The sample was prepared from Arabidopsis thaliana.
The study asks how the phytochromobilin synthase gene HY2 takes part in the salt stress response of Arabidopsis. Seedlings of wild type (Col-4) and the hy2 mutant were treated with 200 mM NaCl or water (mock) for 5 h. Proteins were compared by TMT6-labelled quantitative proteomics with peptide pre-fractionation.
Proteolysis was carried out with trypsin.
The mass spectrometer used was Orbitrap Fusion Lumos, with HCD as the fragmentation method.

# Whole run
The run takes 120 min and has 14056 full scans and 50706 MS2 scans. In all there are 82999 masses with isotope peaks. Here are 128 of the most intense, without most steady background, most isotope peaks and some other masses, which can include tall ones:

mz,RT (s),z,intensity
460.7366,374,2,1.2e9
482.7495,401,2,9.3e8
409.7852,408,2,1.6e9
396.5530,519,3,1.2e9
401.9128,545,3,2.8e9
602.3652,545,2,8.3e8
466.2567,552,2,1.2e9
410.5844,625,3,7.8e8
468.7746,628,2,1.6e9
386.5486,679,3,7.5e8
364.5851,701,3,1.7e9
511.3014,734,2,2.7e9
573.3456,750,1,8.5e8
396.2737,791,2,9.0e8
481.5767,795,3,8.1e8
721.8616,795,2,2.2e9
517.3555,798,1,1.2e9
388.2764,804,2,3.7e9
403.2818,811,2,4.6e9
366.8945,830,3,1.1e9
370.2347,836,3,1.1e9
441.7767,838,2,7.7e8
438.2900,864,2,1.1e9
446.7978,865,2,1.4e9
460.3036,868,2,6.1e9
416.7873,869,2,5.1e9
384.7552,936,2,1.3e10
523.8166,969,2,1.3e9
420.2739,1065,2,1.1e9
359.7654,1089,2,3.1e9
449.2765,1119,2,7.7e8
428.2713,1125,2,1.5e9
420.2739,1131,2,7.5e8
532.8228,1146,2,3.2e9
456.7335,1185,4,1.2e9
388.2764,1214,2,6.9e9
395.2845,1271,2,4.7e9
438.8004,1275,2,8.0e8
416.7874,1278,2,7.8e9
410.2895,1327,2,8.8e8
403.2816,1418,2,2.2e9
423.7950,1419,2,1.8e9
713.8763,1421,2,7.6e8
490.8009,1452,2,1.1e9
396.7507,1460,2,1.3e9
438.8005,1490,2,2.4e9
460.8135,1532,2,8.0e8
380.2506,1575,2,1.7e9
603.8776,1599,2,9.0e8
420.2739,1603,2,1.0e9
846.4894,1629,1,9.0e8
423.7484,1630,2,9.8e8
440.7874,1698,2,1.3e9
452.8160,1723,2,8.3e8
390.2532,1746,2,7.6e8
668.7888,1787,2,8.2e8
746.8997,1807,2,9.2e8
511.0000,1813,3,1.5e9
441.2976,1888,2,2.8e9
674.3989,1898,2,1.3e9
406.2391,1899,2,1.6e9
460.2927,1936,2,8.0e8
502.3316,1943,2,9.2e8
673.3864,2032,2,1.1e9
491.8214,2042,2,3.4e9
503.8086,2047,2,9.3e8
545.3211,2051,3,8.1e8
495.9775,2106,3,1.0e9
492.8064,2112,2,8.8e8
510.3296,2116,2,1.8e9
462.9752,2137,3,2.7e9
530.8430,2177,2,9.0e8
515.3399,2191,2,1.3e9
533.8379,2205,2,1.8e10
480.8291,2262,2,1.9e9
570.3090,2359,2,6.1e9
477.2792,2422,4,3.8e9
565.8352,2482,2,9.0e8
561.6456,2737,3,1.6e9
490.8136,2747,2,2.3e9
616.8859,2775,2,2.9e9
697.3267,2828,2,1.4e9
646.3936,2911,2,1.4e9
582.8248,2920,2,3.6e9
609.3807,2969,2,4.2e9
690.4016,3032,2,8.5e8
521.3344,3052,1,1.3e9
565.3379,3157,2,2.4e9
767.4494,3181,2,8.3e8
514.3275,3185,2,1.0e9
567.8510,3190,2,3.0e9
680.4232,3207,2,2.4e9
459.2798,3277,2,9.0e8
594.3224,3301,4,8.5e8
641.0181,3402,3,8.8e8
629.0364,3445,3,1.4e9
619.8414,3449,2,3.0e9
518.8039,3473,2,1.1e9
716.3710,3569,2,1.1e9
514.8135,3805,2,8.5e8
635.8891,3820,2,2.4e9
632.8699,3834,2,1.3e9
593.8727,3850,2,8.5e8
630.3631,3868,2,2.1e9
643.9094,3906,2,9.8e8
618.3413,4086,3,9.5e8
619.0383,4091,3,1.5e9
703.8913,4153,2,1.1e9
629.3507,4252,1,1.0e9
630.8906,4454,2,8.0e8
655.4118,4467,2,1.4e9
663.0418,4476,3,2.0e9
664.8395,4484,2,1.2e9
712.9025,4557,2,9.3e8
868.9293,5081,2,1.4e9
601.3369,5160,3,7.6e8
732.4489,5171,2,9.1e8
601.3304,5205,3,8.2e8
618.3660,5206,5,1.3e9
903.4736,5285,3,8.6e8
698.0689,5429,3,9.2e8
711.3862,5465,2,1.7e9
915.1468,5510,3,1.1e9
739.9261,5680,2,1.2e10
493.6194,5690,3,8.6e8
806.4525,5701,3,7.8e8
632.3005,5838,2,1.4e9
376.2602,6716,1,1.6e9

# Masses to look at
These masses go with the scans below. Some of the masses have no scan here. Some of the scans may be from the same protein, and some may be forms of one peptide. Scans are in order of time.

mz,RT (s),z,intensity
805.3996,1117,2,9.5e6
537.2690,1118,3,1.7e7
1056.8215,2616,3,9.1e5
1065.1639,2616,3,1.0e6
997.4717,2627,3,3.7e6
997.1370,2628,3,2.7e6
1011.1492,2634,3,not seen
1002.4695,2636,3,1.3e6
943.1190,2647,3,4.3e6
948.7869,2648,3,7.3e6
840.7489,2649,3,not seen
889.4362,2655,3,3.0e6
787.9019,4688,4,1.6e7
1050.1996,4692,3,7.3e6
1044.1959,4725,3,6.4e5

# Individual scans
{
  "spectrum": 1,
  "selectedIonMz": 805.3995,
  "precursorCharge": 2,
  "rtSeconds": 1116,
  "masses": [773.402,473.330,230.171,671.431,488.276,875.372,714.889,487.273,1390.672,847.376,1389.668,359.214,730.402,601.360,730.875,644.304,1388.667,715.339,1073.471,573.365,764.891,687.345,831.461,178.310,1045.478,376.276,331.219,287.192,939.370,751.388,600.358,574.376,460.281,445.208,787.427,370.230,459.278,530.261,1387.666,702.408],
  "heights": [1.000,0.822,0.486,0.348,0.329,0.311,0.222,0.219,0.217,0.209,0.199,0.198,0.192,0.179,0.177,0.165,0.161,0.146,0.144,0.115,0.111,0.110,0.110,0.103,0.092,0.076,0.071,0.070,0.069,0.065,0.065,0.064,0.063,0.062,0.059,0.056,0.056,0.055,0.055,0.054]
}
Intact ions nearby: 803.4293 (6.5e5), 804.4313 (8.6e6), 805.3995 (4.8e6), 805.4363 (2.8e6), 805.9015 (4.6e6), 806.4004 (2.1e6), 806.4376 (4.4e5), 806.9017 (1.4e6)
Peak assignments: 376.276 -> y1 +K(tmt); 473.330 -> y2 +P; 574.376 -> y3 +T; 671.431 -> y4 +P; 831.461 -> y5 +C(cam); 287.192 -> b1 +(tmt)-G; 939.370 -> b6; 370.230 -> b2-CH4SO; 530.261 -> b3-CH4SO; 644.304 -> b4-CH4SO; 715.339 -> b5-CH4SO; 875.372 -> b6-CH4SO; 1073.471 -> b8-CH4SO; 773.402 -> precursor-CH4SO++; 230.171 -> whole tag
Best match: (tmt)-GM(ox)C(cam)NAC(cam)PTPK(tmt)
Est. probability: 99%
Also possible: n/a
Source protein: EP1-like glycoprotein 2 (At1g78830, Q9ZVA2)

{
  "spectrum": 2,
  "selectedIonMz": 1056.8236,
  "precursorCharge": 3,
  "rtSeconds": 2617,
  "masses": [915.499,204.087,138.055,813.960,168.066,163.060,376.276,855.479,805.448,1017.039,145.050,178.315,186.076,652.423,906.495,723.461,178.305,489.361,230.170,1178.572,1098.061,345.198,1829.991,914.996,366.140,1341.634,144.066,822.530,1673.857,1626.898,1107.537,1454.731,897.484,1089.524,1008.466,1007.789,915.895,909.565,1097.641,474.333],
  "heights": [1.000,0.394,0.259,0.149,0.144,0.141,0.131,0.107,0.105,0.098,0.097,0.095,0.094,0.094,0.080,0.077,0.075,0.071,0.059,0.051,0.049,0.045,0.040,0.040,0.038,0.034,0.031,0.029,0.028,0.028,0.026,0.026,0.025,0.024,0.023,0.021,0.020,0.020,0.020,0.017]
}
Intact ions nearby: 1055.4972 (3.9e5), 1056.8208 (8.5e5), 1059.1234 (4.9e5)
Peak assignments: 376.276 -> y1 +K(tmt); 489.361 -> y2 +I; 652.423 -> y3 +Y; 723.461 -> y4 +A; 822.530 -> y5 +V; 909.565 -> y6 +S; 1097.641 -> y8 +TS; 345.198 -> b1 +(tmt)-D; 138.055 -> ox HexNAc fragment; 144.066 -> ox HexNAc fragment; 168.066 -> ox HexNAc-2H2O; 186.076 -> ox HexNAc-H2O; 204.087 -> ox HexNAc; 366.140 -> ox HexHexNAc; 813.960 -> Y0++; 915.499 -> Y1++; 1017.039 -> Y2++; 1098.061 -> Y3++; 1829.991 -> Y1; 230.170 -> whole tag
Best match: (tmt)-DAN(HexNAc2Hex7)TSSVAYIK(tmt) with an M+1 precursor
Est. probability: 90%
Also possible: n/a
Source protein: EP1-like glycoprotein 2 (At1g78830, Q9ZVA2) (or a close relative)

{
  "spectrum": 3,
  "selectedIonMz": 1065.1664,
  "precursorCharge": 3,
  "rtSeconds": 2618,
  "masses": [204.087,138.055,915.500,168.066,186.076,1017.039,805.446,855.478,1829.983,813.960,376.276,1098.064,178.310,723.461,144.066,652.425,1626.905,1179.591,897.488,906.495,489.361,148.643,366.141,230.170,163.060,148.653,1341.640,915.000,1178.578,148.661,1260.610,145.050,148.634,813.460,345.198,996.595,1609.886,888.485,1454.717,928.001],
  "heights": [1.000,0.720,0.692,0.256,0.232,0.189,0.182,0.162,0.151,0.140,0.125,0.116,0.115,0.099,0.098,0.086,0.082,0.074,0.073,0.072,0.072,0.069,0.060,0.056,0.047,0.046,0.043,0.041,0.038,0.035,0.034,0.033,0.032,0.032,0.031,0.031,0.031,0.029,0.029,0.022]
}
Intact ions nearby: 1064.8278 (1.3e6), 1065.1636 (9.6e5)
Peak assignments: 376.276 -> y1 +K(tmt); 489.361 -> y2 +I; 652.425 -> y3 +Y; 723.461 -> y4 +A; 996.595 -> y7 +SSV; 345.198 -> b1 +(tmt)-D; 138.055 -> ox HexNAc fragment; 144.066 -> ox HexNAc fragment; 168.066 -> ox HexNAc-2H2O; 186.076 -> ox HexNAc-H2O; 204.087 -> ox HexNAc; 366.141 -> ox HexHexNAc; 813.960 -> Y0++; 915.500 -> Y1++; 1017.039 -> Y2++; 1098.064 -> Y3++; 1626.905 -> Y0; 1829.983 -> Y1; 230.170 -> whole tag
Best match: (tmt)-DAN(HexNAc3Hex5Fuc1)TSSVAYIK(tmt) with an M+1 precursor
Est. probability: 90%
Also possible: n/a
Source protein: EP1-like glycoprotein 2 (At1g78830, Q9ZVA2) (or a close relative)

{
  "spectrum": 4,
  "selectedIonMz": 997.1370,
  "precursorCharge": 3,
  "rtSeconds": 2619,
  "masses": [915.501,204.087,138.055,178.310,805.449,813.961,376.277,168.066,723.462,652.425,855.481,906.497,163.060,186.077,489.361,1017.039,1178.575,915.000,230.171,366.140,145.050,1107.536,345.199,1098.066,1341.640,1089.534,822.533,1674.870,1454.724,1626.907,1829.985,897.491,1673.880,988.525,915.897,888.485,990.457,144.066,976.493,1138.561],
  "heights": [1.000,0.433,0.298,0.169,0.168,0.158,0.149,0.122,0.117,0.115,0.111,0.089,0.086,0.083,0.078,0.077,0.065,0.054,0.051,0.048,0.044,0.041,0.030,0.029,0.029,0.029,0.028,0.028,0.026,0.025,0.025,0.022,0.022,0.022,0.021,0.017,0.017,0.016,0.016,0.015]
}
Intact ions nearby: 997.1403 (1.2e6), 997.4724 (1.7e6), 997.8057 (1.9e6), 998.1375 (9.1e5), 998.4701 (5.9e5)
Peak assignments: 376.277 -> y1 +K(tmt); 489.361 -> y2 +I; 652.425 -> y3 +Y; 723.462 -> y4 +A; 822.533 -> y5 +V; 345.199 -> b1 +(tmt)-D; 1138.561 -> b9; 138.055 -> ox HexNAc fragment; 144.066 -> ox HexNAc fragment; 168.066 -> ox HexNAc-2H2O; 186.077 -> ox HexNAc-H2O; 204.087 -> ox HexNAc; 366.140 -> ox HexHexNAc; 813.961 -> Y0++; 915.501 -> Y1++; 988.525 -> Y1+Fuc++; 1017.039 -> Y2++; 1098.066 -> Y3++; 1626.907 -> Y0; 1829.985 -> Y1; 230.171 -> whole tag
Best match: (tmt)-DAN(HexNAc2Hex5Fuc1)TSSVAYIK(tmt)
Est. probability: 90%
Also possible: n/a
Source protein: EP1-like glycoprotein 2 (At1g78830, Q9ZVA2) (or a close relative)

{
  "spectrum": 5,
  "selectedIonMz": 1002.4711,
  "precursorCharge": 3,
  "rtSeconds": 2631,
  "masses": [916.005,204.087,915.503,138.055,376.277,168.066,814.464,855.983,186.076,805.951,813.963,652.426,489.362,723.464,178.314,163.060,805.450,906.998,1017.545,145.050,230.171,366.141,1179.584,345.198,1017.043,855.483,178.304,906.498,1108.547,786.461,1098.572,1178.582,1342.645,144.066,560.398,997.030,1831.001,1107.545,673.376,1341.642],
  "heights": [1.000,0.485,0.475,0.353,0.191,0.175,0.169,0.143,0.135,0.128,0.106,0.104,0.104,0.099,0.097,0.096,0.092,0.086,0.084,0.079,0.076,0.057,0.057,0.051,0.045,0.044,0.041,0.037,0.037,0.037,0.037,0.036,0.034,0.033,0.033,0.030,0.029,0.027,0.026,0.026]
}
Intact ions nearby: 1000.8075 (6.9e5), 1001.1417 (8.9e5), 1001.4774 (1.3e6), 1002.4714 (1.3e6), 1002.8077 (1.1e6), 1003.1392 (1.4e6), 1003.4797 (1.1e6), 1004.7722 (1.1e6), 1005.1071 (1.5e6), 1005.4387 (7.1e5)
Peak assignments: 376.277 -> y1 +K(tmt); 489.362 -> y2 +I; 652.426 -> y3 +Y; 723.464 -> y4 +A; 345.198 -> b1 +(tmt)-D; 138.055 -> ox HexNAc fragment; 144.066 -> ox HexNAc fragment; 168.066 -> ox HexNAc-2H2O; 186.076 -> ox HexNAc-H2O; 204.087 -> ox HexNAc; 366.141 -> ox HexHexNAc; 813.963 -> Y0++; 915.503 -> Y1++; 1017.043 -> Y2++; 230.171 -> whole tag; 814.464 -> Y0++ M+1; 916.005 -> Y1++ M+1; 1017.545 -> Y2++ M+1
Best match: (tmt)-DANTSSVAYIK(tmt) plus an N-glycan near 1378 Da; its composition is open
Est. probability: 90%
Also possible: n/a
Source protein: EP1-like glycoprotein 2 (At1g78830, Q9ZVA2) (or a close relative)

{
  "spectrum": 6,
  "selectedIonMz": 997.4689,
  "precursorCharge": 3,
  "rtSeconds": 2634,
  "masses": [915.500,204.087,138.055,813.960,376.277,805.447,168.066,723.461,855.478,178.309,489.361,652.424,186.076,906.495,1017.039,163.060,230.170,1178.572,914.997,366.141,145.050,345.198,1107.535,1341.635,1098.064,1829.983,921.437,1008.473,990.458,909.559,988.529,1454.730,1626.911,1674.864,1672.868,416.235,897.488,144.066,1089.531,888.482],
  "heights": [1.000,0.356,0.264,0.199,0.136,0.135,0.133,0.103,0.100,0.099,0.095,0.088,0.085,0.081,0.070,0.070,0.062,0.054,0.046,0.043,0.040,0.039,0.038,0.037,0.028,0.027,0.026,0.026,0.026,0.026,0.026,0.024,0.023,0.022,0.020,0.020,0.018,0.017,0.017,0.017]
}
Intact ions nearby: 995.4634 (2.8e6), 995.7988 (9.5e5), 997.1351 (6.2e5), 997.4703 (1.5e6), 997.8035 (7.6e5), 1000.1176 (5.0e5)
Peak assignments: 376.277 -> y1 +K(tmt); 489.361 -> y2 +I; 652.424 -> y3 +Y; 723.461 -> y4 +A; 909.559 -> y6 +SV; 345.198 -> b1 +(tmt)-D; 416.235 -> b2 +A; 138.055 -> ox HexNAc fragment; 144.066 -> ox HexNAc fragment; 168.066 -> ox HexNAc-2H2O; 186.076 -> ox HexNAc-H2O; 204.087 -> ox HexNAc; 366.141 -> ox HexHexNAc; 813.960 -> Y0++; 915.500 -> Y1++; 988.529 -> Y1+Fuc++; 1017.039 -> Y2++; 1098.064 -> Y3++; 1626.911 -> Y0; 1829.983 -> Y1; 230.170 -> whole tag
Best match: (tmt)-DAN(HexNAc2Hex5Fuc1)TSSVAYIK(tmt) with an M+1 precursor
Est. probability: 90%
Also possible: n/a
Source protein: EP1-like glycoprotein 2 (At1g78830, Q9ZVA2) (or a close relative)

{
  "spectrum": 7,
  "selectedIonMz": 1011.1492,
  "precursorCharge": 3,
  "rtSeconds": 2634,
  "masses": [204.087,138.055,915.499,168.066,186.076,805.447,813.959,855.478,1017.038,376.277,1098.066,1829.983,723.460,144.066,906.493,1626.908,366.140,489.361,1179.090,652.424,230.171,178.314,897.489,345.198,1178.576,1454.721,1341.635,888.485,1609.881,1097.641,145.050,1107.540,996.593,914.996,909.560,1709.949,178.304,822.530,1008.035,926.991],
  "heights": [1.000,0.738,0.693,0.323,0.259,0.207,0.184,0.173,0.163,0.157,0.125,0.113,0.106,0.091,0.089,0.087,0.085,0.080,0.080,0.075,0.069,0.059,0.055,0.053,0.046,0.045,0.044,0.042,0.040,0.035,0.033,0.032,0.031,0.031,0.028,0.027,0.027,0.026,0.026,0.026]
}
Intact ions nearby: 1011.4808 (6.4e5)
Peak assignments: 376.277 -> y1 +K(tmt); 489.361 -> y2 +I; 652.424 -> y3 +Y; 723.460 -> y4 +A; 822.530 -> y5 +V; 909.560 -> y6 +S; 996.593 -> y7 +S; 1097.641 -> y8 +T; 345.198 -> b1 +(tmt)-D; 138.055 -> ox HexNAc fragment; 144.066 -> ox HexNAc fragment; 168.066 -> ox HexNAc-2H2O; 186.076 -> ox HexNAc-H2O; 204.087 -> ox HexNAc; 366.140 -> ox HexHexNAc; 813.959 -> Y0++; 915.499 -> Y1++; 1017.038 -> Y2++; 1098.066 -> Y3++; 1179.090 -> Y4++; 1626.908 -> Y0; 1829.983 -> Y1; 230.171 -> whole tag
Best match: (tmt)-DAN(HexNAc3Hex4Fuc1)TSSVAYIK(tmt) with an M+1 precursor
Est. probability: 90%
Also possible: n/a
Source protein: EP1-like glycoprotein 2 (At1g78830, Q9ZVA2) (or a close relative)

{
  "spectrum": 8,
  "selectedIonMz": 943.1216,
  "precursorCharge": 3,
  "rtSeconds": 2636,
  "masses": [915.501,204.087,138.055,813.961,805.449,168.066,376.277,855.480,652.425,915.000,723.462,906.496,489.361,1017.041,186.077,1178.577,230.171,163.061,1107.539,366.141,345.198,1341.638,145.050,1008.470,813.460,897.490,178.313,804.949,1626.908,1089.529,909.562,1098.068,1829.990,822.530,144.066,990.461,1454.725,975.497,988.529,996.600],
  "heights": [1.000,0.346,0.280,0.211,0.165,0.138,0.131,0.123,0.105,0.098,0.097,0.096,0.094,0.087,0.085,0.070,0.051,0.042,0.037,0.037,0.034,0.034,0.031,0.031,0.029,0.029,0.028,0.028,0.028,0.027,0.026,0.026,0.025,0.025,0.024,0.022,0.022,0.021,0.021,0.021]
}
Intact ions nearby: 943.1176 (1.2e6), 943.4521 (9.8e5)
Peak assignments: 376.277 -> y1 +K(tmt); 489.361 -> y2 +I; 652.425 -> y3 +Y; 723.462 -> y4 +A; 822.530 -> y5 +V; 909.562 -> y6 +S; 996.600 -> y7 +S; 345.198 -> b1 +(tmt)-D; 975.497 -> b8; 138.055 -> ox HexNAc fragment; 144.066 -> ox HexNAc fragment; 168.066 -> ox HexNAc-2H2O; 186.077 -> ox HexNAc-H2O; 204.087 -> ox HexNAc; 366.141 -> ox HexHexNAc; 813.961 -> Y0++; 915.501 -> Y1++; 988.529 -> Y1+Fuc++; 1017.041 -> Y2++; 1098.068 -> Y3++; 1626.908 -> Y0; 1829.990 -> Y1; 230.171 -> whole tag
Best match: (tmt)-DAN(HexNAc2Hex4Fuc1)TSSVAYIK(tmt)
Est. probability: 90%
Also possible: n/a
Source protein: EP1-like glycoprotein 2 (At1g78830, Q9ZVA2) (or a close relative)

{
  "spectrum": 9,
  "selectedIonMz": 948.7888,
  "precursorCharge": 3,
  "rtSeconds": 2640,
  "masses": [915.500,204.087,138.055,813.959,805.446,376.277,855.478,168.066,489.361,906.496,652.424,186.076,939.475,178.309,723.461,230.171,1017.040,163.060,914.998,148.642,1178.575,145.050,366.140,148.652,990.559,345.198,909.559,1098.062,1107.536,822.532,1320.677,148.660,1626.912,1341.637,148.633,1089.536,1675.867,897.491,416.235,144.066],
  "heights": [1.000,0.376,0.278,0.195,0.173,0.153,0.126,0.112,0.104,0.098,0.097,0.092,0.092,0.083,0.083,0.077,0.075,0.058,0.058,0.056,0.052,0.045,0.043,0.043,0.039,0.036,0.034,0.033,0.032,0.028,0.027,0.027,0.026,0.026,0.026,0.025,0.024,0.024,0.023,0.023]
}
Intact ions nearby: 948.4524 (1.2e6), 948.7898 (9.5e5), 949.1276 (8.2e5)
Peak assignments: 376.277 -> y1 +K(tmt); 489.361 -> y2 +I; 652.424 -> y3 +Y; 723.461 -> y4 +A; 822.532 -> y5 +V; 909.559 -> y6 +S; 345.198 -> b1 +(tmt)-D; 416.235 -> b2 +A; 138.055 -> ox HexNAc fragment; 144.066 -> ox HexNAc fragment; 168.066 -> ox HexNAc-2H2O; 186.076 -> ox HexNAc-H2O; 204.087 -> ox HexNAc; 366.140 -> ox HexHexNAc; 813.959 -> Y0++; 915.500 -> Y1++; 1017.040 -> Y2++; 1098.062 -> Y3++; 1626.912 -> Y0; 230.171 -> whole tag
Best match: (tmt)-DAN(HexNAc2Hex5)TSSVAYIK(tmt) with an M+1 precursor
Est. probability: 90%
Also possible: n/a
Source protein: EP1-like glycoprotein 2 (At1g78830, Q9ZVA2) (or a close relative)

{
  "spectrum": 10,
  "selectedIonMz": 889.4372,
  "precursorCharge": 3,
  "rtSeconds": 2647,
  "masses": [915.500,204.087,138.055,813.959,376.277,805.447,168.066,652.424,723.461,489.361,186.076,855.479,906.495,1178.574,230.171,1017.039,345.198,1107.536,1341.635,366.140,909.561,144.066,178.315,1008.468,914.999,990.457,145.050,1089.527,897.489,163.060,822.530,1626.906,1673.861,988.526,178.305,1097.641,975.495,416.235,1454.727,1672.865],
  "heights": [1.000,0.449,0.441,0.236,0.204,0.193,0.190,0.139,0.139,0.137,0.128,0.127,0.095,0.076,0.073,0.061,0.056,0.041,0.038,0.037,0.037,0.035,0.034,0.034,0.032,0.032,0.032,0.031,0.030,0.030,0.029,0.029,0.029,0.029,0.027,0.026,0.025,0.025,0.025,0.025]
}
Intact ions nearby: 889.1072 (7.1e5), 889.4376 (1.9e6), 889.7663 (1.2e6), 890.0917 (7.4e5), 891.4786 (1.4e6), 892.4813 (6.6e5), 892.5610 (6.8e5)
Peak assignments: 376.277 -> y1 +K(tmt); 489.361 -> y2 +I; 652.424 -> y3 +Y; 723.461 -> y4 +A; 822.530 -> y5 +V; 909.561 -> y6 +S; 1097.641 -> y8 +TS; 345.198 -> b1 +(tmt)-D; 416.235 -> b2 +A; 975.495 -> b8; 138.055 -> ox HexNAc fragment; 144.066 -> ox HexNAc fragment; 168.066 -> ox HexNAc-2H2O; 186.076 -> ox HexNAc-H2O; 204.087 -> ox HexNAc; 366.140 -> ox HexHexNAc; 813.959 -> Y0++; 915.500 -> Y1++; 988.526 -> Y1+Fuc++; 1017.039 -> Y2++; 1626.906 -> Y0; 230.171 -> whole tag
Best match: (tmt)-DAN(HexNAc2Hex3Fuc1)TSSVAYIK(tmt) with an M+1 precursor
Est. probability: 90%
Also possible: n/a
Source protein: EP1-like glycoprotein 2 (At1g78830, Q9ZVA2) (or a close relative)

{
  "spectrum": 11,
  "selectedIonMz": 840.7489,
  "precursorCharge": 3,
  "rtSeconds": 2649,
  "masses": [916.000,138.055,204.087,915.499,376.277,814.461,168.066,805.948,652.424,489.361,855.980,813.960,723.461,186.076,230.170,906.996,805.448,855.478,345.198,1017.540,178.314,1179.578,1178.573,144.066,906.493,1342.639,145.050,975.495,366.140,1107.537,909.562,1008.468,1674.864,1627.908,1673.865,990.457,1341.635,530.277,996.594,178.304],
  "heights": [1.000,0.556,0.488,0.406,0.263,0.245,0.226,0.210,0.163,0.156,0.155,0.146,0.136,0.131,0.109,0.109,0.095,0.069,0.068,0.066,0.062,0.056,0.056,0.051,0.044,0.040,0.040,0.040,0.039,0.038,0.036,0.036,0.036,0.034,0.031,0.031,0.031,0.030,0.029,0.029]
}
Peak assignments: 376.277 -> y1 +K(tmt); 489.361 -> y2 +I; 652.424 -> y3 +Y; 723.461 -> y4 +A; 909.562 -> y6 +SV; 996.594 -> y7 +S; 345.198 -> b1 +(tmt)-D; 530.277 -> b3 +AN; 975.495 -> b8; 138.055 -> ox HexNAc fragment; 144.066 -> ox HexNAc fragment; 168.066 -> ox HexNAc-2H2O; 186.076 -> ox HexNAc-H2O; 204.087 -> ox HexNAc; 366.140 -> ox HexHexNAc; 813.960 -> Y0++; 915.499 -> Y1++; 230.170 -> whole tag; 814.461 -> Y0++ M+1; 916.000 -> Y1++ M+1
Best match: (tmt)-DAN(HexNAc2Hex3)TSSVAYIK(tmt) with an M+1 precursor
Est. probability: 90%
Also possible: n/a
Source protein: EP1-like glycoprotein 2 (At1g78830, Q9ZVA2) (or a close relative)

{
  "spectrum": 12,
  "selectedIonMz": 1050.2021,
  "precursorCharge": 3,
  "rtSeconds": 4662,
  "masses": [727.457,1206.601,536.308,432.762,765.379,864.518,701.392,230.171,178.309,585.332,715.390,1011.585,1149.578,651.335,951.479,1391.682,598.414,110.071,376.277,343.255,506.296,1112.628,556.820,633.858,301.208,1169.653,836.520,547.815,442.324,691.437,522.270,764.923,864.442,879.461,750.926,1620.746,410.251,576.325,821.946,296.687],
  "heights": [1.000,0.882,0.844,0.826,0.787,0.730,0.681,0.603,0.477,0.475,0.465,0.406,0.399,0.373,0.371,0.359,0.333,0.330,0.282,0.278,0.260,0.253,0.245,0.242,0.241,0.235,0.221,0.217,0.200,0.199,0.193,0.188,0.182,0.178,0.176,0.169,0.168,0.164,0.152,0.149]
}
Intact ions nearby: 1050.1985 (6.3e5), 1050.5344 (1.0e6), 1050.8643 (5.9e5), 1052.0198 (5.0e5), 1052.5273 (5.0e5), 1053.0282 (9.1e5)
Peak assignments: 376.277 -> y1 +K(tmt); 536.308 -> y2 +C(cam); 651.335 -> y3 +D; 765.379 -> y4 +N; 864.442 -> y5 +V; 951.479 -> y6 +S; 1149.578 -> y8 +PT; 1206.601 -> y9 +G; 1391.682 -> y11 +GQ; 1620.746 -> y13 +ND; 343.255 -> b1 +(tmt)-I; 442.324 -> b2 +V; 598.414 -> b4 +GV; 727.457 -> b5 +E; 864.518 -> b6 +H; 432.762 -> b6++; 1011.585 -> b7 +F; 506.296 -> b7++; 1112.628 -> b8 +T; 556.820 -> b8++; 1169.653 -> b9 +G; 585.332 -> b9++; 633.858 -> b10++ +P; 715.390 -> b11++ +Y; 764.923 -> b12++ +V; 821.946 -> b13++ +N; 879.461 -> b14++ +D; 547.815 -> b8-H2O++; 576.325 -> b9-H2O++; 836.520 -> a6; 110.071 -> imm(H); 230.171 -> whole tag
Best match: (tmt)-IVGVEHFTGPYVNDGQGPTSVNDC(cam)K(tmt)
Est. probability: 99%
Also possible: n/a
Source protein: EP1-like glycoprotein 2 (At1g78830, Q9ZVA2) (or a close relative)

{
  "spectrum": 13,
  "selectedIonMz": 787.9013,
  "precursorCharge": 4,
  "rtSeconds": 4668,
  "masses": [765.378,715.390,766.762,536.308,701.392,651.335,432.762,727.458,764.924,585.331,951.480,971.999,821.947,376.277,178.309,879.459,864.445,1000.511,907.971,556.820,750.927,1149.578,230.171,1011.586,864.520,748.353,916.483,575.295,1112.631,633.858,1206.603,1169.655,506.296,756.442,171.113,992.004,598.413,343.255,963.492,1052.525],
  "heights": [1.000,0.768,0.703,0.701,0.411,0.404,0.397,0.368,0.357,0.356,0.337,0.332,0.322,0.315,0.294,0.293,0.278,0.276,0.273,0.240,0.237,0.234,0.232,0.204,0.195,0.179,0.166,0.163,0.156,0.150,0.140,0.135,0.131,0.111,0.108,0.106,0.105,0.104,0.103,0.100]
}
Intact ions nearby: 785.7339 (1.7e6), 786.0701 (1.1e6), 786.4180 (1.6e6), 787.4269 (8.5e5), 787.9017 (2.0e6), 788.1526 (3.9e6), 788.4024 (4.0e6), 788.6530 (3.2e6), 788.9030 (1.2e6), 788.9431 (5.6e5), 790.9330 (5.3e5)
The same neutral mass as scan 12, in a different charge state and at about the same time. The peaks in common include that scan's y1, y2, y3, y4, y5, y6, y8 and y9.
Peak assignments: 376.277 -> y1 +K(tmt); 536.308 -> y2 +C(cam); 651.335 -> y3 +D; 765.378 -> y4 +N; 864.445 -> y5 +V; 951.480 -> y6 +S; 1052.525 -> y7 +T; 1149.578 -> y8 +P; 575.295 -> y8++; 1206.603 -> y9 +G; 343.255 -> b1 +(tmt)-I; 598.413 -> b4 +VGV; 727.458 -> b5 +E; 864.520 -> b6 +H; 432.762 -> b6++; 1011.586 -> b7 +F; 506.296 -> b7++; 1112.631 -> b8 +T; 556.820 -> b8++; 1169.655 -> b9 +G; 585.331 -> b9++; 633.858 -> b10++ +P; 715.390 -> b11++ +Y; 764.924 -> b12++ +V; 821.947 -> b13++ +N; 879.459 -> b14++ +D; 907.971 -> b15++ +G; 971.999 -> b16++ +Q; 1000.511 -> b17++ +G; 748.353 -> y4-NH3; 963.492 -> b16-NH3++; 992.004 -> b17-NH3++; 230.171 -> whole tag
Best match: (tmt)-IVGVEHFTGPYVNDGQGPTSVNDC(cam)K(tmt)
Est. probability: 99%
Also possible: n/a
Source protein: EP1-like glycoprotein 2 (At1g78830, Q9ZVA2) (or a close relative)

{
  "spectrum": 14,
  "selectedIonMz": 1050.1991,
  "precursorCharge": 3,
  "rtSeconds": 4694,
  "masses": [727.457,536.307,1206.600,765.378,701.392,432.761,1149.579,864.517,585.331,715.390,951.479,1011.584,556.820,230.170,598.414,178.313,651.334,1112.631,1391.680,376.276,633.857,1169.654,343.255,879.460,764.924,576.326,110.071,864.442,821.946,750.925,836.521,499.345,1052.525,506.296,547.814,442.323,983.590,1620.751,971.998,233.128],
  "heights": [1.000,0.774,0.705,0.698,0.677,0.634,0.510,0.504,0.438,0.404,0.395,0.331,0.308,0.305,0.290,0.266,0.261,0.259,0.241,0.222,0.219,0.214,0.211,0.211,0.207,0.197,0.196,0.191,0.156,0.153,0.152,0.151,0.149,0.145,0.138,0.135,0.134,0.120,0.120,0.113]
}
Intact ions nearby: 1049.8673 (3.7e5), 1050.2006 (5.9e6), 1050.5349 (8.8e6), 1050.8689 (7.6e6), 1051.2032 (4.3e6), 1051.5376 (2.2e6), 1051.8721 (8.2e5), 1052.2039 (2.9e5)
Same neutral mass as scan 13, in a different charge state and at about the same time. Shared peaks include scan 13's y2, y3, y4, y5, y6, y7, y8 and y9.
Peak assignments: 376.276 -> y1 +K(tmt); 536.307 -> y2 +C(cam); 651.334 -> y3 +D; 765.378 -> y4 +N; 864.442 -> y5 +V; 951.479 -> y6 +S; 1052.525 -> y7 +T; 1149.579 -> y8 +P; 1206.600 -> y9 +G; 1391.680 -> y11 +GQ; 1620.751 -> y13 +ND; 343.255 -> b1 +(tmt)-I; 442.323 -> b2 +V; 499.345 -> b3 +G; 598.414 -> b4 +V; 727.457 -> b5 +E; 864.517 -> b6 +H; 432.761 -> b6++; 1011.584 -> b7 +F; 506.296 -> b7++; 1112.631 -> b8 +T; 556.820 -> b8++; 1169.654 -> b9 +G; 585.331 -> b9++; 633.857 -> b10++ +P; 715.390 -> b11++ +Y; 764.924 -> b12++ +V; 821.946 -> b13++ +N; 879.460 -> b14++ +D; 971.998 -> b16++ +GQ; 547.814 -> b8-H2O++; 576.326 -> b9-H2O++; 836.521 -> a6; 983.590 -> a7; 110.071 -> imm(H); 230.170 -> whole tag
Best match: (tmt)-IVGVEHFTGPYVNDGQGPTSVNDC(cam)K(tmt)
Est. probability: 99%
Also possible: n/a
Source protein: EP1-like glycoprotein 2 (At1g78830, Q9ZVA2) (or a close relative)

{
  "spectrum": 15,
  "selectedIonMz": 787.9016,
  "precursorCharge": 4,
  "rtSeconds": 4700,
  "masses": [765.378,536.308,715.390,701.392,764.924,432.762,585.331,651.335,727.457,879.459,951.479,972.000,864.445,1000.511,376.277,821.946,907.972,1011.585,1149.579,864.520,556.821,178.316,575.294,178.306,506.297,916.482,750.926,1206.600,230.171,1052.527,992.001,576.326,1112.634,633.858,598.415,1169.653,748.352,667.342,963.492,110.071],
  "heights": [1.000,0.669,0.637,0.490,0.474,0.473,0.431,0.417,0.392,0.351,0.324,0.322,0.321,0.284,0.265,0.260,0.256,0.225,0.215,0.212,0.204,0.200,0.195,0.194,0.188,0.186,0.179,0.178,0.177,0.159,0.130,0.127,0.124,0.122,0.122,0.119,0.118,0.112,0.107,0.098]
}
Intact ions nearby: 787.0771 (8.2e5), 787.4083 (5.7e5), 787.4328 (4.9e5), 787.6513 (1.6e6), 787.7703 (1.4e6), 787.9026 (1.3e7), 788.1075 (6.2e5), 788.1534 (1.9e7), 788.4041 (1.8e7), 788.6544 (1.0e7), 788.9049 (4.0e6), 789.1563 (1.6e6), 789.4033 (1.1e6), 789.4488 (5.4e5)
Same precursor as scan 13. The peaks in common include that scan's y3, y4, y5, y6, y7, y8, y8++ and y9.
Peak assignments: 376.277 -> y1 +K(tmt); 536.308 -> y2 +C(cam); 651.335 -> y3 +D; 765.378 -> y4 +N; 864.445 -> y5 +V; 951.479 -> y6 +S; 1052.527 -> y7 +T; 1149.579 -> y8 +P; 575.294 -> y8++; 1206.600 -> y9 +G; 598.415 -> b4; 727.457 -> b5 +E; 864.520 -> b6 +H; 432.762 -> b6++; 1011.585 -> b7 +F; 506.297 -> b7++; 1112.634 -> b8 +T; 556.821 -> b8++; 1169.653 -> b9 +G; 585.331 -> b9++; 633.858 -> b10++ +P; 715.390 -> b11++ +Y; 764.924 -> b12++ +V; 821.946 -> b13++ +N; 879.459 -> b14++ +D; 907.972 -> b15++ +G; 972.000 -> b16++ +Q; 1000.511 -> b17++ +G; 748.352 -> y4-NH3; 576.326 -> b9-H2O++; 963.492 -> b16-NH3++; 992.001 -> b17-NH3++; 110.071 -> imm(H); 230.171 -> whole tag
Best match: (tmt)-IVGVEHFTGPYVNDGQGPTSVNDC(cam)K(tmt)
Est. probability: 99%
Also possible: n/a
Source protein: EP1-like glycoprotein 2 (At1g78830, Q9ZVA2) (or a close relative)

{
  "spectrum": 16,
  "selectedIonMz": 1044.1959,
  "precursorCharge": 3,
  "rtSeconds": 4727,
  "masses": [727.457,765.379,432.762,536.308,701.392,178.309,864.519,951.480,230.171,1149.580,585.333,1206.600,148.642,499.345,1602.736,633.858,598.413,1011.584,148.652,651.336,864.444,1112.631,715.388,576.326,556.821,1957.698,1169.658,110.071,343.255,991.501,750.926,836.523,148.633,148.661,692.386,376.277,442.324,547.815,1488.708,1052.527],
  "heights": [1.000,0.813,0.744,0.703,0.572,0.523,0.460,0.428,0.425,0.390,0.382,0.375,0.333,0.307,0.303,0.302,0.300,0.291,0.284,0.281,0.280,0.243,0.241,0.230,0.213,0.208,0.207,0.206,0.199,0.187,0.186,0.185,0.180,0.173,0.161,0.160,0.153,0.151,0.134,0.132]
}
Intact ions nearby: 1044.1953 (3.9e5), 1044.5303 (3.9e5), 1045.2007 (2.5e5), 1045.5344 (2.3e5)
Compared with scan 14, this peptide measures about 18.01 Da lighter. Recurring here: that scan's y2, y3, y4, y5, y6, y7, y8 and y9. Shifted by that mass: that scan's y13 to 1602.736.
Peak assignments: 376.277 -> y1 +K(tmt); 536.308 -> y2 +C(cam); 651.336 -> y3 +D; 765.379 -> y4 +N; 864.444 -> y5 +V; 951.480 -> y6 +S; 1052.527 -> y7 +T; 1149.580 -> y8 +P; 1206.600 -> y9 +G; 1488.708 -> y12 +D(-h2o)GQ; 1602.736 -> y13 +N; 343.255 -> b1 +(tmt)-I; 442.324 -> b2 +V; 499.345 -> b3 +G; 598.413 -> b4 +V; 727.457 -> b5 +E; 864.519 -> b6 +H; 432.762 -> b6++; 1011.584 -> b7 +F; 1112.631 -> b8 +T; 556.821 -> b8++; 1169.658 -> b9 +G; 585.333 -> b9++; 633.858 -> b10++ +P; 715.388 -> b11++ +Y; 991.501 -> b17++; 547.815 -> b8-H2O++; 576.326 -> b9-H2O++; 836.523 -> a6; 110.071 -> imm(H); 230.171 -> whole tag
Best match: (tmt)-IVGVEHFTGPYVND(-h2o)GQGPTSVNDC(cam)K(tmt)
Est. probability: 85%
Also possible: other, probability 15%
Source protein: EP1-like glycoprotein 2 (At1g78830, Q9ZVA2) (or a close relative)

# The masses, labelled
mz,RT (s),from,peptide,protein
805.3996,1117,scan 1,(tmt)-GM(ox)C(cam)NAC(cam)PTPK(tmt),At1g78830
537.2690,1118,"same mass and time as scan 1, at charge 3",(tmt)-GM(ox)C(cam)NAC(cam)PTPK(tmt),At1g78830
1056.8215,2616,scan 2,(tmt)-DAN(HexNAc2Hex7)TSSVAYIK(tmt) with an M+1 precursor,At1g78830 (or a close relative)
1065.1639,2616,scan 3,(tmt)-DAN(HexNAc3Hex5Fuc1)TSSVAYIK(tmt) with an M+1 precursor,At1g78830 (or a close relative)
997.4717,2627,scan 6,(tmt)-DAN(HexNAc2Hex5Fuc1)TSSVAYIK(tmt) with an M+1 precursor,At1g78830 (or a close relative)
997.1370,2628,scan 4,(tmt)-DAN(HexNAc2Hex5Fuc1)TSSVAYIK(tmt),At1g78830 (or a close relative)
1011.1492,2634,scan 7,(tmt)-DAN(HexNAc3Hex4Fuc1)TSSVAYIK(tmt) with an M+1 precursor,At1g78830 (or a close relative)
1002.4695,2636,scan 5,(tmt)-DANTSSVAYIK(tmt) plus an N-glycan near 1378 Da; its composition is open,At1g78830 (or a close relative)
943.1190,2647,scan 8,(tmt)-DAN(HexNAc2Hex4Fuc1)TSSVAYIK(tmt),At1g78830 (or a close relative)
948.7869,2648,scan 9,(tmt)-DAN(HexNAc2Hex5)TSSVAYIK(tmt) with an M+1 precursor,At1g78830 (or a close relative)
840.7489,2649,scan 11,(tmt)-DAN(HexNAc2Hex3)TSSVAYIK(tmt) with an M+1 precursor,At1g78830 (or a close relative)
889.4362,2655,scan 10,(tmt)-DAN(HexNAc2Hex3Fuc1)TSSVAYIK(tmt) with an M+1 precursor,At1g78830 (or a close relative)
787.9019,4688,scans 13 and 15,(tmt)-IVGVEHFTGPYVNDGQGPTSVNDC(cam)K(tmt),At1g78830 (or a close relative)
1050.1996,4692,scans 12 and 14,(tmt)-IVGVEHFTGPYVNDGQGPTSVNDC(cam)K(tmt),At1g78830 (or a close relative)
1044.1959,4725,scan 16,(tmt)-IVGVEHFTGPYVND(-h2o)GQGPTSVNDC(cam)K(tmt),At1g78830 (or a close relative)

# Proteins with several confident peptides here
- Scans 1, 2, 3, 4, 5, 6, 7, 8, 9, 10, 11, 12, 13, 14, 15 and 16: 3 peptides of EP1-like glycoprotein 2 (At1g78830, Q9ZVA2). These scans cover residues 347-356, 387-411 and 444-454 of its 455 residues. 2 of the peptides could also come from a close relative.